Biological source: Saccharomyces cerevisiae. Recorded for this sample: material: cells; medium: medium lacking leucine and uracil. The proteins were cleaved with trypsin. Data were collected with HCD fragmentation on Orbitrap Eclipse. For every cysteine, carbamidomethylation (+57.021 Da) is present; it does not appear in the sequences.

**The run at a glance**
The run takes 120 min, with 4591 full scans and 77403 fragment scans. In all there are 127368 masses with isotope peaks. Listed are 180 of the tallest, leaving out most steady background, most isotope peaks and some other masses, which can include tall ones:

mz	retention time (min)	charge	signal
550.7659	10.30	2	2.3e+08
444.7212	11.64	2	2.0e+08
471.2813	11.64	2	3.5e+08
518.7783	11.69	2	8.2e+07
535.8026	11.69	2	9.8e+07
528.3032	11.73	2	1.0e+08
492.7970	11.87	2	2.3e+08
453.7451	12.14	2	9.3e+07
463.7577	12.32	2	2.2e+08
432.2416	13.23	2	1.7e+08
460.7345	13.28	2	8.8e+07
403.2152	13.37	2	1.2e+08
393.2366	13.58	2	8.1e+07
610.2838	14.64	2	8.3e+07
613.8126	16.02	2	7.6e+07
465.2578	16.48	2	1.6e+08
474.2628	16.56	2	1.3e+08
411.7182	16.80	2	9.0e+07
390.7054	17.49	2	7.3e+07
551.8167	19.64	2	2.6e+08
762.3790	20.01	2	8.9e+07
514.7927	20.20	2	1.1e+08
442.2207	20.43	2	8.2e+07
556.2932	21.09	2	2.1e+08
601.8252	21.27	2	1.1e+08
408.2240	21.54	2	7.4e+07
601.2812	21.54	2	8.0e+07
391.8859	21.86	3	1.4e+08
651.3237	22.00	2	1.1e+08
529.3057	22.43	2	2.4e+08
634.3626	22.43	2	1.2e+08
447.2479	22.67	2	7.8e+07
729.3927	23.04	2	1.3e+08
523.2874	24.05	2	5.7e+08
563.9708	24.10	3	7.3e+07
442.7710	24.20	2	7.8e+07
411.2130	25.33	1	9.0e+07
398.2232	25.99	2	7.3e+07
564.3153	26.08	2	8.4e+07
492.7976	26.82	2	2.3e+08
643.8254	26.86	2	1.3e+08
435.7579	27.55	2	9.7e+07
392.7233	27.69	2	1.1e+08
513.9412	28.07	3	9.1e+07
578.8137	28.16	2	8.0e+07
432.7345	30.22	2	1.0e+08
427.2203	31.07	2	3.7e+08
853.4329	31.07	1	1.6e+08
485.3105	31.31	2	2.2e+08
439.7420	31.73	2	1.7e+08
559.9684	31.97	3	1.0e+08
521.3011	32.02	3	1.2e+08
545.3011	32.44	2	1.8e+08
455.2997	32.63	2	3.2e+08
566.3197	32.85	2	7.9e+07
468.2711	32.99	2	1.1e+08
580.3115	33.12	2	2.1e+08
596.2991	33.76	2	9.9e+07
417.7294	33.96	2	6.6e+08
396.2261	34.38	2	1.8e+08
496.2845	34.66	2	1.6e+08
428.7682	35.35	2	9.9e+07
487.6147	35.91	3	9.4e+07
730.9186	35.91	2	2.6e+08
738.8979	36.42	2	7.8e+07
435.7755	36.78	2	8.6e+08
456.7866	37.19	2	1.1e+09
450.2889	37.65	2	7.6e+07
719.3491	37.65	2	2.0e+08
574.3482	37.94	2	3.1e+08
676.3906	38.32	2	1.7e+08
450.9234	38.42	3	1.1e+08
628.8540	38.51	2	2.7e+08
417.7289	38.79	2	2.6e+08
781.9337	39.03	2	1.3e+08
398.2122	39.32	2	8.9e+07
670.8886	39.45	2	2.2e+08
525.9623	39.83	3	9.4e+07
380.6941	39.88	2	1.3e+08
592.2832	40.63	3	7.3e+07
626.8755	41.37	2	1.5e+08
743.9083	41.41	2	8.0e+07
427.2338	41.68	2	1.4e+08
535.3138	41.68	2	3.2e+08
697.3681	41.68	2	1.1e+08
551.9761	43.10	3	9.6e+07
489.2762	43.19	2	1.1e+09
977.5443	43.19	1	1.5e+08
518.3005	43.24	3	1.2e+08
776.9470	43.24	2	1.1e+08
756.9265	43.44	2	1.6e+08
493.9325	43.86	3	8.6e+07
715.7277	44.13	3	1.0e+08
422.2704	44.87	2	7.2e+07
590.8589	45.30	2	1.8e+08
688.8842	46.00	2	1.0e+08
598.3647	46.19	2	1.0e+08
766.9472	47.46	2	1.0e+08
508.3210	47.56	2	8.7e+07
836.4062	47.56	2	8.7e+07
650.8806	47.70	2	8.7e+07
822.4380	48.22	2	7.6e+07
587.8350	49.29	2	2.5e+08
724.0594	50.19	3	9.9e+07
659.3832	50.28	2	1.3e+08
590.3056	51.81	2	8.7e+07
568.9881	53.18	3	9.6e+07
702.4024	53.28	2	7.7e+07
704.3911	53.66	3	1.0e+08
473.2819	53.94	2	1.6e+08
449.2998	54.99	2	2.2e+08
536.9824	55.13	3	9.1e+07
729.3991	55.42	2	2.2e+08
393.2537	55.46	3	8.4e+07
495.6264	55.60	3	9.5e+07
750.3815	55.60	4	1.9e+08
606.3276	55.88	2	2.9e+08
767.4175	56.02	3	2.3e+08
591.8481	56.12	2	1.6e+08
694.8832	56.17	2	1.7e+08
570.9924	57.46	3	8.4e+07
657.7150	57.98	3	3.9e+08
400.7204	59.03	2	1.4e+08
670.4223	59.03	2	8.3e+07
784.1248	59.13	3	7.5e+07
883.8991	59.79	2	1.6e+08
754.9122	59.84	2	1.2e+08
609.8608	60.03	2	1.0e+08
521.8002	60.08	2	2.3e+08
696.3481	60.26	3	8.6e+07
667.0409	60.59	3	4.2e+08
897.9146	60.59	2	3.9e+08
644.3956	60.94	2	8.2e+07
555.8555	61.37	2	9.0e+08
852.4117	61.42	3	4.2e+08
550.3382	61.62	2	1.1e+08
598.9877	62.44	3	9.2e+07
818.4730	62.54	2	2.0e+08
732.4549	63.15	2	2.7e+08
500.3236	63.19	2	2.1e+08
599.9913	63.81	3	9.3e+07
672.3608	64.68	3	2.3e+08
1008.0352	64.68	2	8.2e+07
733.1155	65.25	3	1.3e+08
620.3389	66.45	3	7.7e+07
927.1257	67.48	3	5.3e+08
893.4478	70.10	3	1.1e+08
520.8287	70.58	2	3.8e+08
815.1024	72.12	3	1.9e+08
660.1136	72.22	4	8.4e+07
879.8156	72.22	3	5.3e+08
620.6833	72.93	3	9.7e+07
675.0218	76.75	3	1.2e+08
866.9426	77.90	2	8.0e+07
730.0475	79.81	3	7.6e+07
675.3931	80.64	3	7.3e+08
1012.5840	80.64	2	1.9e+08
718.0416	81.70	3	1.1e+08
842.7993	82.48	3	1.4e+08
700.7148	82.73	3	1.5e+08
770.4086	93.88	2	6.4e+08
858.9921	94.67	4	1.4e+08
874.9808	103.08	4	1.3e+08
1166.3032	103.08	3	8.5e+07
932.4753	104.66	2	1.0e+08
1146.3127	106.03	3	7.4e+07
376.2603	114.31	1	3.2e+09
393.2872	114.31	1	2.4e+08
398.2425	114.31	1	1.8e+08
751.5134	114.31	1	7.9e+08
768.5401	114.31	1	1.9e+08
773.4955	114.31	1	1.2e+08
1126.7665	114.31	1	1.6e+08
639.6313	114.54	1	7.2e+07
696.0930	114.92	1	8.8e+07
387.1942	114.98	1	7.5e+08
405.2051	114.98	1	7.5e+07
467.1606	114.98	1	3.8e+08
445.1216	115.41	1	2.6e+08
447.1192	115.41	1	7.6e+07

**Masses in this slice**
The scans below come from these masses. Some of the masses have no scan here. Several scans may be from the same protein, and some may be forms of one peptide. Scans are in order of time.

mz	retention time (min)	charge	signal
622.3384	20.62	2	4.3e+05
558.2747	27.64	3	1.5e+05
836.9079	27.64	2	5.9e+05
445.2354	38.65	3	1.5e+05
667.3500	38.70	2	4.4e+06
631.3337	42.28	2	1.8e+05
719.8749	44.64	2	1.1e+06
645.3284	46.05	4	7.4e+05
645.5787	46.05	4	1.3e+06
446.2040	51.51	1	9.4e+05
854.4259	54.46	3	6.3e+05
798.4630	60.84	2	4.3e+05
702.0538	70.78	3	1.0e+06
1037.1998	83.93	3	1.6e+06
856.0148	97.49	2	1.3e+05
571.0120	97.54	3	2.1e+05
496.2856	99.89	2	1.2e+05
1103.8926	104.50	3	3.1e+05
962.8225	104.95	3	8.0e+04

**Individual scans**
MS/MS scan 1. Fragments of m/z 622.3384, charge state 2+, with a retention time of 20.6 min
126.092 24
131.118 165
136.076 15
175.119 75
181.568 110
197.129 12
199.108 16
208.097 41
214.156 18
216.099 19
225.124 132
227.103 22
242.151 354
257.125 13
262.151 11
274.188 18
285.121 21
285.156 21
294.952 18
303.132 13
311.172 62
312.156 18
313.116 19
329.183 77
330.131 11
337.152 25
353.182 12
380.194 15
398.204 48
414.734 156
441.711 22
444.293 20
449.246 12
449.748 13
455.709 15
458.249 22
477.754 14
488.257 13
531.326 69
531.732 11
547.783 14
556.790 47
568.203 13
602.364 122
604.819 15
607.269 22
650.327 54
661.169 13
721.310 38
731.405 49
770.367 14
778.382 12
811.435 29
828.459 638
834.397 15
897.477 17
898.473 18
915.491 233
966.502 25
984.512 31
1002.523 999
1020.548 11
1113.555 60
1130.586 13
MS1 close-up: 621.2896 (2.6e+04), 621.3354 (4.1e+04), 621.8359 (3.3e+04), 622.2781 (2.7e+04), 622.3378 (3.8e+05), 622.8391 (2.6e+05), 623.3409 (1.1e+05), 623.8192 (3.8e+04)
Likeliest peptide: LQSSPEASK(ac)VR
P(correct): 99%
Also possible: none found
Protein: Inner nuclear membrane protein HEH2 (HEH2, Q03281)
Fragment annotation: 126.092 = K(ac)-NH3 immonium, 175.119 = y(1), 199.108 = int(PE-CO), 214.156 = a(2), 216.099 = int(QS), 225.124 = b(2)-NH3, 227.103 = int(PE), 242.151 = b(2), 274.188 = y(2), 285.121 = int(QSS-H2O), 303.132 = int(QSS), 311.172 = b(3)-H2O, 312.156 = b(3)-NH3, 329.183 = b(3), 398.204 = b(4)-H2O, 414.734 = y(7)^2, 444.293 = y(3), 449.246 = y(8)-H2O^2, 449.748 = y(8)-H2O^2 iso1, 458.249 = y(8)^2, 531.326 = y(4), 556.790 = y(10)-H2O^2, 602.364 = y(5), 731.405 = y(6), 811.435 = y(7)-NH3, 828.459 = y(7), 897.477 = y(8)-H2O, 898.473 = y(8)-NH3, 915.491 = y(8), 984.512 = y(9)-H2O, 1002.523 = y(9), 1113.555 = y(10)-NH3, 1130.586 = y(10)

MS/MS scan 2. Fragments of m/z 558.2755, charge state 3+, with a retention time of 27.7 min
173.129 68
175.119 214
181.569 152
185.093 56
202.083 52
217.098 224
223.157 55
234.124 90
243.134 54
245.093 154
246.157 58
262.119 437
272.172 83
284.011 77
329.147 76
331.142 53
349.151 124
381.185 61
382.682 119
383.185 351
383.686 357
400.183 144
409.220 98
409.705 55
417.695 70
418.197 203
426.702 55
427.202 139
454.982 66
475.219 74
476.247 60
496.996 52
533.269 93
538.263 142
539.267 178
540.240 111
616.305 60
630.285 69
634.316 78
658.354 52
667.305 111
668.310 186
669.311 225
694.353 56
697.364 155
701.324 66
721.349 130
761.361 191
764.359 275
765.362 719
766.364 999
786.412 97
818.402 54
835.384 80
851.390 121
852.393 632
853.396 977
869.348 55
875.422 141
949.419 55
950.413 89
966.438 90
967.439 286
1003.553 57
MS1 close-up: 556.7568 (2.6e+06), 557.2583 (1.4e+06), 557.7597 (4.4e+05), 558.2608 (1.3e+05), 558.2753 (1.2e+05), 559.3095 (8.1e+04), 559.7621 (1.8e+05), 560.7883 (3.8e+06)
Likeliest peptide: IETEEPVGPSTGAETR
P(correct): 90%
Also possible: none found
Protein: Inner nuclear membrane protein HEH2 (HEH2, Q03281)
Fragment annotation: 175.119 = y(1), 243.134 = b(2), 409.705 = y(8)^2, 476.247 = y(4), 533.269 = y(5), 616.305 = y(6)-H2O, 634.316 = y(6), 721.349 = y(7), 818.402 = y(8), 875.422 = y(9)

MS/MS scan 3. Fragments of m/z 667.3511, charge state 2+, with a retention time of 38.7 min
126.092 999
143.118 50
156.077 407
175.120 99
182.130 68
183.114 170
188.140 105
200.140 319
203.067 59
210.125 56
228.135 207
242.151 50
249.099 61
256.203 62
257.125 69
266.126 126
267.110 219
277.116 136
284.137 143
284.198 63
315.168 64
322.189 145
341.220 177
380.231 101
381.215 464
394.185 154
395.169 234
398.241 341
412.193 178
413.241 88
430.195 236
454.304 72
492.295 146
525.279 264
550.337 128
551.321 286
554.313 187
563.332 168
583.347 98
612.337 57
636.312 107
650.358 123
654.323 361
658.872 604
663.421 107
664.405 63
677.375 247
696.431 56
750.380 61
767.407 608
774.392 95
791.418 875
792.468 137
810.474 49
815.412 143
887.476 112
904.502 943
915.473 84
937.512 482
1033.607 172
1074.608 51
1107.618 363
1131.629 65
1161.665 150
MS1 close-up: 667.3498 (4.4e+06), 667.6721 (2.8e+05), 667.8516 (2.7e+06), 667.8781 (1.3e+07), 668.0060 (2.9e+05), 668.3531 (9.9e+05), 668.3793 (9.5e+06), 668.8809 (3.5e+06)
Likeliest peptide: DSGK(ac)LNNAK(ac)FR
P(correct): 90%
Also possible: none found
Protein: Protein translocation protein SEC63 (SEC63, P14906)
Fragment annotation: 126.092 = K(ac)-NH3 immonium, 143.118 = K(ac) immonium, 175.120 = y(1), 203.067 = b(2), 315.168 = int(SGK(ac)), 322.189 = y(2), 341.220 = int(GK(ac)L), 398.241 = int(K(ac)LN), 430.195 = b(4), 492.295 = y(3), 563.332 = y(4), 677.375 = y(5), 774.392 = y(6)-NH3, 791.418 = y(6), 887.476 = y(7)-NH3, 904.502 = y(7), 1074.608 = y(8), 1131.629 = y(9)

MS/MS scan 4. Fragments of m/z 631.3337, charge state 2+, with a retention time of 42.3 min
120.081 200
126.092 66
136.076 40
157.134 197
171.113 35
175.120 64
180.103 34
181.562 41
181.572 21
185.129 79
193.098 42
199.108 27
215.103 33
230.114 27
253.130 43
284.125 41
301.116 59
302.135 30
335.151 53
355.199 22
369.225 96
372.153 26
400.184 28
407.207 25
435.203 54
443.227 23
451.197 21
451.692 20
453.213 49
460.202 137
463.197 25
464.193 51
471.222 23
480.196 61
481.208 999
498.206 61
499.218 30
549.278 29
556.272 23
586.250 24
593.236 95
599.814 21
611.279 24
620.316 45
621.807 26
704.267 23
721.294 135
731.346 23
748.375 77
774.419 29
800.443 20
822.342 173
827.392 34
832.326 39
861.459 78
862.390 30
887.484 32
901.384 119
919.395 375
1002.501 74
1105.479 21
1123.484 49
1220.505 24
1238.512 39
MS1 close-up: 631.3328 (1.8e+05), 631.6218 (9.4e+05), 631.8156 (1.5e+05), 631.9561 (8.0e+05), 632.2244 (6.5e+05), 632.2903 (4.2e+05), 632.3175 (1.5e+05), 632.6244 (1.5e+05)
Likeliest peptide: VDSVLQAYRPN
P(correct): 90%
Also possible: none found
Protein: Inner nuclear membrane protein HEH2 (HEH2, Q03281)
Fragment annotation: 136.076 = Y immonium, 215.103 = b(2), 230.114 = y(2), 284.125 = b(3)-H2O, 302.135 = b(3), 549.278 = y(4), 620.316 = y(5), 731.346 = y(6)-NH3, 748.375 = y(6), 861.459 = y(7)

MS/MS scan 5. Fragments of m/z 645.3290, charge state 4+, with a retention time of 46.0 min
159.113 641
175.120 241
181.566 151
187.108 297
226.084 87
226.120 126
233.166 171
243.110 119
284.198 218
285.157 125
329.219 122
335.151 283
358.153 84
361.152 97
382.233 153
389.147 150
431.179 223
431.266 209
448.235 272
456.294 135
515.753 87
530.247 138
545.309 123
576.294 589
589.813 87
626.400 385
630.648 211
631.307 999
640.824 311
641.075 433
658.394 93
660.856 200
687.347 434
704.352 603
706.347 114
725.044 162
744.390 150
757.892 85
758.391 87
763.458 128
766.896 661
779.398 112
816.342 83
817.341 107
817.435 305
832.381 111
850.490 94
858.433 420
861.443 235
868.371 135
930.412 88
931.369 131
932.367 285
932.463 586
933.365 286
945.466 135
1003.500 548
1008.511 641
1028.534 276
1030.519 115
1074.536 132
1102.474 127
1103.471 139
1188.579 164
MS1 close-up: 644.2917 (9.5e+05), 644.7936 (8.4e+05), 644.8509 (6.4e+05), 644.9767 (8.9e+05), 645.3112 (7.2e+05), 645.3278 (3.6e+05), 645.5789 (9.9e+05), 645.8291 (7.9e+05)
Likeliest peptide: QNYLK(ac)YGHPDGPQSTSHGIALPR
P(correct): 99%
Also possible: none found
Protein: Protein translocation protein SEC63 (SEC63, P14906)
Fragment annotation: 175.120 = y(1), 226.084 = b(2)-NH3, 243.110 = b(2), 358.153 = int(YGH), 382.233 = y(7)^2, 389.147 = b(3)-NH3, 456.294 = y(4), 576.294 = y(17)^3, 626.400 = y(6), 630.648 = y(18)^3, 640.824 = parent-H2O^4, 641.075 = parent-NH3^4, 660.856 = y(13)^2, 687.347 = y(19)^3, 725.044 = y(20)^3, 757.892 = y(15)-H2O^2, 758.391 = y(15)-H2O^2 iso1, 763.458 = y(7), 766.896 = y(15)^2, 779.398 = y(21)^3, 850.490 = y(8), 945.466 = y(18)^2, 1030.519 = y(19)^2

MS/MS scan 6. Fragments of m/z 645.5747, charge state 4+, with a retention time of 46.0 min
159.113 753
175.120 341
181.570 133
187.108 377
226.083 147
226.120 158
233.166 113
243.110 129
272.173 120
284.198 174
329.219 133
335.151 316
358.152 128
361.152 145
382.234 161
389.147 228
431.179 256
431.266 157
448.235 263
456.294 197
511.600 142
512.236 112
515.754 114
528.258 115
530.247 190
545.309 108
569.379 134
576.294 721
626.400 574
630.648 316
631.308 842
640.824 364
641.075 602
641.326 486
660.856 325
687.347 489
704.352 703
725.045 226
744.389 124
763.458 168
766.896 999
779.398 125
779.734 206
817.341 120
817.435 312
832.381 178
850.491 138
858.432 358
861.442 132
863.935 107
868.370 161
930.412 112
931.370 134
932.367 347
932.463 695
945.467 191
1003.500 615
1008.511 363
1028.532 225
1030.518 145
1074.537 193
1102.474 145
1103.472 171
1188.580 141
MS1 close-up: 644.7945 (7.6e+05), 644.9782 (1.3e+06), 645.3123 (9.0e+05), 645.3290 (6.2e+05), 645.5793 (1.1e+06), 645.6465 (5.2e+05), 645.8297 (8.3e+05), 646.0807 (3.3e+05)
Likeliest peptide: QN(deam)YLK(ac)YGHPDGPQSTSHGIALPR
P(correct): 35%
Also possible: QNYLK(ac)YGHPDGPQSTSHGIALPR at M+1 - 25%; Q(deam)NYLK(ac)YGHPDGPQSTSHGIALPR - 25%
Protein: Protein translocation protein SEC63 (SEC63, P14906)
Fragment annotation under the best match: 175.120 = y(1), 226.083 = b(2)-H2O, 226.120 = int(PQ), 272.173 = y(2), 284.198 = int(LK(ac)), 358.152 = int(YGH), 382.234 = y(7)^2, 389.147 = b(3)-H2O, 456.294 = y(4), 511.600 = y(15)^3, 528.258 = int(K(ac)YGH), 569.379 = y(5), 576.294 = y(17)^3, 626.400 = y(6), 630.648 = y(18)^3, 641.075 = parent-H2O^4, 641.326 = parent-H2O^4 iso1, 660.856 = y(13)^2, 687.347 = y(19)^3, 725.045 = y(20)^3, 763.458 = y(7), 766.896 = y(15)^2, 779.398 = y(21)^3, 779.734 = y(21)^3 iso1, 850.491 = y(8), 863.935 = y(17)^2, 945.467 = y(18)^2, 1030.518 = y(19)^2

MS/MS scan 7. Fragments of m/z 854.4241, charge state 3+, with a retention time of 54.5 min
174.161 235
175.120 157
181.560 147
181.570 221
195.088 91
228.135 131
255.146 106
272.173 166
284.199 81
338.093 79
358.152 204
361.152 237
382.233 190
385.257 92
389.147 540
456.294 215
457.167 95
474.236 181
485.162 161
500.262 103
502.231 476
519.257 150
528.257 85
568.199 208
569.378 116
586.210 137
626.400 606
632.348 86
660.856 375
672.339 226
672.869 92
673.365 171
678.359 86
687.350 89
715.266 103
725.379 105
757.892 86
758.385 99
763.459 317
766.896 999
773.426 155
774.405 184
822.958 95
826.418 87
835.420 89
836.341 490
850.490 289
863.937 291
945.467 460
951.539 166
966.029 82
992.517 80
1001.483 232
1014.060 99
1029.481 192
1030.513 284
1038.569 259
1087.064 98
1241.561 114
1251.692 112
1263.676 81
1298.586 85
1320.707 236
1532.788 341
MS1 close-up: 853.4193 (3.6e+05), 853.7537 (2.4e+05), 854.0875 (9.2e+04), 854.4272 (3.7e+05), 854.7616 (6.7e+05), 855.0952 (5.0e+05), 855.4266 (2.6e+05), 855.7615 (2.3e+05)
Compared with scan 5, this peptide measures about 17.04 Da lighter. The peaks in common include that scan's y(6), y(7), y(7)^2, y(8), y(13)^2, y(15)^2, y(18)^2 and y(19)^2.
Likeliest peptide: (pyro)-QNYLK(ac)YGHPDGPQSTSHGIALPR
P(correct): 99%
Also possible: none found
Protein: Protein translocation protein SEC63 (SEC63, P14906)
Fragment annotation: 175.120 = y(1), 195.088 = int(GH), 255.146 = y(2)-NH3, 272.173 = y(2), 284.199 = int(LK(ac)), 358.152 = int(YGH), 361.152 = a(3), 382.233 = y(7)^2, 385.257 = y(3), 389.147 = b(3), 456.294 = y(4), 474.236 = a(4), 502.231 = b(4), 528.257 = int(K(ac)YGH), 569.378 = y(5), 626.400 = y(6), 632.348 = y(12)^2, 660.856 = y(13)^2, 672.339 = b(5), 757.892 = y(15)-H2O^2, 758.385 = y(15)-NH3^2, 763.459 = y(7), 766.896 = y(15)^2, 826.418 = y(16)-H2O^2, 835.420 = y(16)^2, 850.490 = y(8), 863.937 = y(17)^2, 945.467 = y(18)^2, 951.539 = y(9), 1001.483 = a(8), 1029.481 = b(8), 1030.513 = y(19)^2, 1038.569 = y(10), 1087.064 = y(20)^2, 1241.561 = b(10), 1263.676 = y(12), 1298.586 = b(11), 1320.707 = y(13), 1532.788 = y(15)

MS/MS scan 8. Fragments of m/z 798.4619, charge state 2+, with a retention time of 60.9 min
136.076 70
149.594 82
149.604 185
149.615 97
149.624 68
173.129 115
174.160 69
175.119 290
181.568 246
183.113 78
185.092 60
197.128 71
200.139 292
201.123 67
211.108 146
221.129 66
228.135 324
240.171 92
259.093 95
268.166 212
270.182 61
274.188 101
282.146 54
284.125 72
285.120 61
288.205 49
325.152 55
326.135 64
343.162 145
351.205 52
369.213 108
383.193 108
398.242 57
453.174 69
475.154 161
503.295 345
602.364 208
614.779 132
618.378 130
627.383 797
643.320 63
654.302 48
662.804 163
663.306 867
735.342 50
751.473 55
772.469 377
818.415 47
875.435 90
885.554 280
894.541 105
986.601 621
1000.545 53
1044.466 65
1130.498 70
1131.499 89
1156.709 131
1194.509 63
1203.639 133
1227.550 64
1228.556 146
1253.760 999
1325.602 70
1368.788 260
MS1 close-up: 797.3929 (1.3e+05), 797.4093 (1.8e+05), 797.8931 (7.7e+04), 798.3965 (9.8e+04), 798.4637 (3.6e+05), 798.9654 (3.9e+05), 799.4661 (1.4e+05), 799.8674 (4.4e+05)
Likeliest peptide: NLDPK(ac)TLK(ac)VSQLR
P(correct): 90%
Also possible: none found
Protein: Inner nuclear membrane protein HEH2 (HEH2, Q03281)
Fragment annotation: 175.119 = y(1), 200.139 = a(2), 211.108 = b(2)-NH3, 228.135 = b(2), 240.171 = int(PK(ac)-CO), 268.166 = int(PK(ac)), 270.182 = int(K(ac)V), 288.205 = y(2), 325.152 = b(3)-H2O, 326.135 = b(3)-NH3, 343.162 = b(3), 351.205 = int(PK(ac)T-H2O), 369.213 = int(PK(ac)T), 383.193 = int(DPK(ac)), 503.295 = y(4), 602.364 = y(5), 618.378 = y(10)-H2O^2, 627.383 = y(10)^2, 751.473 = int(PK(ac)TLK(ac)V), 772.469 = y(6), 885.554 = y(7), 986.601 = y(8), 1156.709 = y(9), 1253.760 = y(10), 1368.788 = y(11)

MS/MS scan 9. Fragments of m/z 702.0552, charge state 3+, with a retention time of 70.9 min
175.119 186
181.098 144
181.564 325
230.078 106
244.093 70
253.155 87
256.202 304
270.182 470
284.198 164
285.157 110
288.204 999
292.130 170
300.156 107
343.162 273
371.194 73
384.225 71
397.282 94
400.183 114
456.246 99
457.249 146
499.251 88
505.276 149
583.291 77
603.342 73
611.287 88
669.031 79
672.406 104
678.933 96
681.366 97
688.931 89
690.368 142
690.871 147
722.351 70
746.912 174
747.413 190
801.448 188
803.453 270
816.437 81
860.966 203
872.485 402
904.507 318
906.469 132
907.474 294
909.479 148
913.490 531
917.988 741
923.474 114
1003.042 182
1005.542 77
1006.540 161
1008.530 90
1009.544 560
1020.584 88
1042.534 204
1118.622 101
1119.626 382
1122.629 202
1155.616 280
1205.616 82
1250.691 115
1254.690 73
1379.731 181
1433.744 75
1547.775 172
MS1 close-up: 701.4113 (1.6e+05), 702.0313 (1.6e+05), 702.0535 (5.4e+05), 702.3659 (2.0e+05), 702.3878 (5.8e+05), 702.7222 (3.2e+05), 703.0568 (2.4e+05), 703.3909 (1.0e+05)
Likeliest peptide: VK(ac)NDLLEQLHAEK(ac)VDIR
P(correct): 90%
Also possible: none found
Protein: Ribose-5-phosphate isomerase (RKI1, Q12189)
Fragment annotation: 175.119 = y(1), 230.078 = int(ND), 253.155 = b(2)-NH3, 270.182 = b(2), 285.157 = int(K(ac)N), 288.204 = y(2), 300.156 = int(EK(ac)), 343.162 = int(NDL), 371.194 = int(LEQ), 384.225 = b(3), 400.183 = int(K(ac)ND), 456.246 = int(NDLL), 499.251 = b(4), 505.276 = y(8)^2, 669.031 = y(16)^3, 672.406 = y(5), 681.366 = y(11)-H2O^2, 690.368 = y(11)^2, 690.871 = y(11)^2 iso1, 746.912 = y(12)^2, 747.413 = y(12)^2 iso1, 801.448 = y(6), 803.453 = y(13)^2, 860.966 = y(14)^2, 872.485 = y(7), 909.479 = y(15)-NH3^2, 917.988 = y(15)^2, 1003.042 = y(16)^2, 1009.544 = y(8), 1122.629 = y(9), 1250.691 = y(10), 1379.731 = y(11)

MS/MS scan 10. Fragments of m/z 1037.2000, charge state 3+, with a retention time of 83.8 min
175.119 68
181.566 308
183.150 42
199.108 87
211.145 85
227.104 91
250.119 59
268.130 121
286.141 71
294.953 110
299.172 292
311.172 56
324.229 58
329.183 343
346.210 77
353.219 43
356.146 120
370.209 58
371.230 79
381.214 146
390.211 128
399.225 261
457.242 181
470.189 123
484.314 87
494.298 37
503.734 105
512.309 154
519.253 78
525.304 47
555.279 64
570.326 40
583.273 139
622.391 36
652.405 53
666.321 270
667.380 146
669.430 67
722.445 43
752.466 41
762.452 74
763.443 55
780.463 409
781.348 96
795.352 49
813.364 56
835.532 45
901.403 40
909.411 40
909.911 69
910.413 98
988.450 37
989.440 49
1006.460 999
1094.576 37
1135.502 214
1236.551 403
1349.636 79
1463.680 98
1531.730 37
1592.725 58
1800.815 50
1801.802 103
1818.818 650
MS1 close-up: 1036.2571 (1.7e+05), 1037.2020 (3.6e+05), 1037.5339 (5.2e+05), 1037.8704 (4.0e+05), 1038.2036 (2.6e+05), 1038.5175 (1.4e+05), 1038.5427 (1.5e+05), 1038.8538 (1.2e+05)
Likeliest peptide: SAK(ac)QPLIPTSLIPEENLTEPQDFESQR
P(correct): 98%
Also possible: none found
Protein: Protein translocation protein SEC63 (SEC63, P14906)
Fragment annotation: 175.119 = y(1), 183.150 = int(PL-CO), 199.108 = int(PT), 211.145 = int(PL), 227.104 = int(PE), 268.130 = int(PTS-H2O), 286.141 = int(PTS), 299.172 = int(K(ac)Q), 311.172 = b(3)-H2O, 324.229 = int(PLI), 329.183 = b(3), 356.146 = int(PEE), 370.209 = int(AK(ac)Q), 390.211 = y(3), 399.225 = int(IPTS), 457.242 = b(4), 470.189 = int(PEEN), 503.734 = y(8)^2, 512.309 = int(PTSLI), 519.253 = y(4), 583.273 = int(PEENL), 666.321 = y(5), 667.380 = b(6), 752.466 = a(7), 762.452 = b(7)-H2O, 763.443 = b(7)-NH3, 780.463 = b(7), 781.348 = y(6), 901.403 = y(15)-NH3^2, 909.411 = y(7), 909.911 = y(15)^2, 910.413 = y(15)^2 iso1, 988.450 = y(8)-H2O, 989.440 = y(8)-NH3, 1006.460 = y(8), 1135.502 = y(9), 1236.551 = y(10), 1349.636 = y(11), 1463.680 = y(12), 1592.725 = y(13), 1800.815 = y(15)-H2O, 1801.802 = y(15)-NH3, 1818.818 = y(15)

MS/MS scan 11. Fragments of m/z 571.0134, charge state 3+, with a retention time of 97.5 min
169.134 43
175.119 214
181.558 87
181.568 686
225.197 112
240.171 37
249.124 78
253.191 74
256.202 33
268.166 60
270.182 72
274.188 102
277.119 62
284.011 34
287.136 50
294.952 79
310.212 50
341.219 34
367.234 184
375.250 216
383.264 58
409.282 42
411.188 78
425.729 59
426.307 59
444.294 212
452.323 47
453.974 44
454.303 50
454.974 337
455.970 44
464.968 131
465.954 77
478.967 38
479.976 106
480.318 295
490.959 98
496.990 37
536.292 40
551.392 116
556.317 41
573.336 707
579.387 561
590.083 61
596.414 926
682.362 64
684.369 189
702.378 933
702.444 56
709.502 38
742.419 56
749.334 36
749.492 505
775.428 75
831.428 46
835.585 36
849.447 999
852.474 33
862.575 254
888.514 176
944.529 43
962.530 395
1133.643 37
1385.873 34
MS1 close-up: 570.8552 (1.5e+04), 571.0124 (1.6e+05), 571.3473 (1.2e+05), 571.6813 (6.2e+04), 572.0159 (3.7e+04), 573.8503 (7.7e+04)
Likeliest peptide: K(ac)PVLVK(ac)LFEEK(ac)VR
P(correct): 85%
Also possible: none found
Protein: Inner nuclear membrane protein HEH2 (HEH2, Q03281)
Fragment annotation: 175.119 = y(1), 240.171 = a(2), 249.124 = int(FE-CO), 268.166 = b(2), 270.182 = int(VK(ac)), 274.188 = y(2), 277.119 = int(FE), 310.212 = int(PVL), 367.234 = b(3), 375.250 = b(6)^2, 383.264 = int(LVK(ac)), 409.282 = int(PVLV), 444.294 = y(3), 452.323 = a(4), 480.318 = b(4), 551.392 = a(5), 573.336 = y(4), 579.387 = b(5), 684.369 = y(5)-H2O, 702.378 = y(5), 749.492 = b(6), 831.428 = y(6)-H2O, 849.447 = y(6), 862.575 = b(7), 944.529 = y(7)-H2O, 962.530 = y(7)

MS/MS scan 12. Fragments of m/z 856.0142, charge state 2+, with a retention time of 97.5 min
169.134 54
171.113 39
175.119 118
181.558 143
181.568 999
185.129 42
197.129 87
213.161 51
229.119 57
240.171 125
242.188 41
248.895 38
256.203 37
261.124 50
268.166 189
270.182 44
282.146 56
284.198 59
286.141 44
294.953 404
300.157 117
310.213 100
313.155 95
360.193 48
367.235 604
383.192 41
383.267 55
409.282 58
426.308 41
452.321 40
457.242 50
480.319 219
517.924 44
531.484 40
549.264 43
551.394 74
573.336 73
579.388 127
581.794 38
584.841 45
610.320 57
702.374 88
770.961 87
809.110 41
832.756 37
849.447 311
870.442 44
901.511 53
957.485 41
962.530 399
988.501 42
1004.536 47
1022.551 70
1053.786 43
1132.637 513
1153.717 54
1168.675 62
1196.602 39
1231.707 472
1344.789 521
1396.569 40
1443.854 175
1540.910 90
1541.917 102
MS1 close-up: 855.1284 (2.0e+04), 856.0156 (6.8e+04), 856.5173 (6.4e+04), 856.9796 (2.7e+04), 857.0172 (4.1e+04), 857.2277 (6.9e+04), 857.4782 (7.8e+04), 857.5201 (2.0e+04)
Same neutral mass as scan 11, in a different charge state and at about the same time. Recurring here: scan 11's b(3), b(4), b(5), y(1), y(4), y(5), y(6) and y(7).
Likeliest peptide: K(ac)PVLVK(ac)LFEEK(ac)VR
P(correct): 90%
Also possible: none found
Protein: Inner nuclear membrane protein HEH2 (HEH2, Q03281)
Fragment annotation: 169.134 = int(PV-CO), 175.119 = y(1), 197.129 = int(PV), 213.161 = int(VL), 240.171 = a(2), 242.188 = int(VK(ac)-CO), 256.203 = int(K(ac)L-CO), 268.166 = b(2), 270.182 = int(VK(ac)), 282.146 = int(EK(ac)-H2O), 284.198 = int(K(ac)L), 300.157 = int(EK(ac)), 310.213 = int(PVL), 367.235 = b(3), 383.267 = int(LVK(ac)), 409.282 = int(PVLV), 452.321 = a(4), 480.319 = b(4), 551.394 = a(5), 573.336 = y(4), 579.388 = b(5), 702.374 = y(5), 770.961 = y(12)^2, 849.447 = y(6), 962.530 = y(7), 1132.637 = y(8), 1231.707 = y(9), 1344.789 = y(10), 1443.854 = y(11), 1540.910 = y(12), 1541.917 = y(12) iso1

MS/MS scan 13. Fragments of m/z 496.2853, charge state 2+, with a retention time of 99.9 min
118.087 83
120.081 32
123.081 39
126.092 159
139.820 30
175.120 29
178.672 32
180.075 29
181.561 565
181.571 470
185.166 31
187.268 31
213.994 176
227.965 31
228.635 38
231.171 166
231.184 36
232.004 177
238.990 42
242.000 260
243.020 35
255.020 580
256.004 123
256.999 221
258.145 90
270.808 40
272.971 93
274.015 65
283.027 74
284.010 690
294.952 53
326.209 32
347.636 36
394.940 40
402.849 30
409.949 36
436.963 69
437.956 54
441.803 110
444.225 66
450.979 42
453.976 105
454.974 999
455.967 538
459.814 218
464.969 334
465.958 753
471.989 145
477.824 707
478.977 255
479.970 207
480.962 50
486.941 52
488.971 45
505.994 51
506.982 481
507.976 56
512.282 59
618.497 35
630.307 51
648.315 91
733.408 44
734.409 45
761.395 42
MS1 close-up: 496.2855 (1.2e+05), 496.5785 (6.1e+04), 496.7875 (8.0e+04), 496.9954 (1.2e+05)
Likeliest peptide: SK(ac)WFGILV
P(correct): 90%
Also possible: none found
Protein: UDP-N-acetylglucosamine transferase subunit ALG14 (ALG14, P38242)
Fragment annotation: 118.087 = y(1), 120.081 = F immonium, 126.092 = K(ac)-NH3 immonium, 231.171 = y(2), 258.145 = b(2), 444.225 = b(3), 630.307 = b(5)-H2O, 648.315 = b(5), 733.408 = a(6), 761.395 = b(6)

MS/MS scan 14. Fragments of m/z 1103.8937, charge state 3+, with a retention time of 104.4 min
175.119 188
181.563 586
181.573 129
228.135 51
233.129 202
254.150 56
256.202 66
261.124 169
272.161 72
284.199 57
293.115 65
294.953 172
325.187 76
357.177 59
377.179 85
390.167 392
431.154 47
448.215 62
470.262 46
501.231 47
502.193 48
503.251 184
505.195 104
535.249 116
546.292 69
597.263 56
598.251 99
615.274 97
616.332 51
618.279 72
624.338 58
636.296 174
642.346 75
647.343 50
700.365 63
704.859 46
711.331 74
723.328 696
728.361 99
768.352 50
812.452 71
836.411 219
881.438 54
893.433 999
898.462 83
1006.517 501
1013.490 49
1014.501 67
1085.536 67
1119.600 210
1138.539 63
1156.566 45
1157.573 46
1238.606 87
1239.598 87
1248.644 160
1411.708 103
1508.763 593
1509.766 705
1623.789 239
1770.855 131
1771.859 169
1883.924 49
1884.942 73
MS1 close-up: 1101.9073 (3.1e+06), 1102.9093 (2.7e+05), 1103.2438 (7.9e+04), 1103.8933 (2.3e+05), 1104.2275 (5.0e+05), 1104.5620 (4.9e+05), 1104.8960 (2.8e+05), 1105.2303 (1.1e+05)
Likeliest peptide: INSNDAIK(ac)DAATK(ac)LFDPYEILGISTSASDR
P(correct): 90%
Also possible: none found
Protein: Protein translocation protein SEC63 (SEC63, P14906)
Fragment annotation: 175.119 = y(1), 228.135 = b(2), 233.129 = int(PY-CO), 254.150 = int(TK(ac)-H2O), 256.202 = int(IK(ac)-CO), 261.124 = int(PY), 272.161 = int(TK(ac)), 284.199 = int(IK(ac)), 293.115 = int(YE), 357.177 = int(K(ac)DA), 377.179 = y(3), 390.167 = int(PYE), 431.154 = int(NSND), 448.215 = y(4), 470.262 = int(DAIK(ac)), 503.251 = int(PYEI), 505.195 = int(DPYE), 535.249 = y(5), 546.292 = int(K(ac)LFD), 597.263 = b(6)-H2O, 598.251 = b(6)-NH3, 615.274 = b(6), 616.332 = int(PYEIL), 618.279 = y(6)-H2O, 636.296 = y(6), 700.365 = a(7), 704.859 = b(13)-H2O^2, 711.331 = b(7)-NH3, 723.328 = y(7), 728.361 = b(7), 836.411 = y(8), 881.438 = b(8)-NH3, 893.433 = y(9), 898.462 = b(8), 1006.517 = y(10), 1013.490 = b(9), 1119.600 = y(11), 1138.539 = b(11)-NH3, 1238.606 = b(12)-H2O, 1248.644 = y(12), 1411.708 = y(13), 1508.763 = y(14), 1509.766 = y(14) iso1, 1623.789 = y(15), 1770.855 = y(16), 1771.859 = y(16) iso1

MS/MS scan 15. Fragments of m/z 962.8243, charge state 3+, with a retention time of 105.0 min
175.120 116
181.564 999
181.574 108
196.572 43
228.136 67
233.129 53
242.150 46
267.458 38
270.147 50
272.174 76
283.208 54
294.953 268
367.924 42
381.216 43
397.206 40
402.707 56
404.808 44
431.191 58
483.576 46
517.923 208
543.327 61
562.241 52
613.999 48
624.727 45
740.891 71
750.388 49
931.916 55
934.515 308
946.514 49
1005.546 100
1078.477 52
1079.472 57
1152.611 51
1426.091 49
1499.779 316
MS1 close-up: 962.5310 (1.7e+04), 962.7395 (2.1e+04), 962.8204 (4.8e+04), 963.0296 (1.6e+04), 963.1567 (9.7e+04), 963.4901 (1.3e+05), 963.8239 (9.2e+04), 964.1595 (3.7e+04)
Likeliest peptide: DPFAMMSK(ac)QPLVPYSFAPFFPTK(ac)R
P(correct): 35%
Also possible: none found
Protein: Protein translocation protein SEC63 (SEC63, P14906), if the peptide is right
Fragment annotation: 175.120 = y(1), 431.191 = b(4), 543.327 = y(4), 562.241 = b(5), 750.388 = y(12)^2, 934.515 = y(7), 1005.546 = y(8), 1078.477 = b(9), 1079.472 = b(9) iso1, 1152.611 = y(9), 1499.779 = y(12)

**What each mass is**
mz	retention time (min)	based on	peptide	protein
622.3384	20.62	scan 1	LQSSPEASK(ac)VR	HEH2
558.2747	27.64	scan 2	IETEEPVGPSTGAETR	HEH2
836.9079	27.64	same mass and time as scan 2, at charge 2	IETEEPVGPSTGAETR	HEH2
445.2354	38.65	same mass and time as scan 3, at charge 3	DSGK(ac)LNNAK(ac)FR	SEC63
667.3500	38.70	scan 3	DSGK(ac)LNNAK(ac)FR	SEC63
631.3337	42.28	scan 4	VDSVLQAYRPN	HEH2
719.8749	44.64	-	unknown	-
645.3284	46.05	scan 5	QNYLK(ac)YGHPDGPQSTSHGIALPR	SEC63
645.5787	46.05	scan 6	QN(deam)YLK(ac)YGHPDGPQSTSHGIALPR (uncertain)	SEC63
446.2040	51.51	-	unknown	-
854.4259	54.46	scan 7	(pyro)-QNYLK(ac)YGHPDGPQSTSHGIALPR	SEC63
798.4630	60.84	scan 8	NLDPK(ac)TLK(ac)VSQLR	HEH2
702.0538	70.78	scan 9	VK(ac)NDLLEQLHAEK(ac)VDIR	RKI1
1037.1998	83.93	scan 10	SAK(ac)QPLIPTSLIPEENLTEPQDFESQR	SEC63
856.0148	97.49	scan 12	K(ac)PVLVK(ac)LFEEK(ac)VR	HEH2
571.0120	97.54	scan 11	K(ac)PVLVK(ac)LFEEK(ac)VR	HEH2
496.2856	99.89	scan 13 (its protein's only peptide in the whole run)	SK(ac)WFGILV	ALG14 (rests on one peptide)
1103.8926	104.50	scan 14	INSNDAIK(ac)DAATK(ac)LFDPYEILGISTSASDR	SEC63
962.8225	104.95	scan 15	DPFAMMSK(ac)QPLVPYSFAPFFPTK(ac)R (only a guess)	SEC63, if the peptide is right

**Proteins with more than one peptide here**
- Scans 1, 2, 4, 8, 11 and 12: 5 peptides of Inner nuclear membrane protein HEH2 (HEH2, Q03281). These scans cover residues 5-17, 33-45, 48-58, 225-240 and 370-380 of its 663 residues.
- Scans 3, 5, 6, 7, 10 and 14: 4 peptides of Protein translocation protein SEC63 (SEC63, P14906). These scans cover residues 110-139, 190-212, 314-324 and 459-485 of its 663 residues. Scan 15 may belong here too.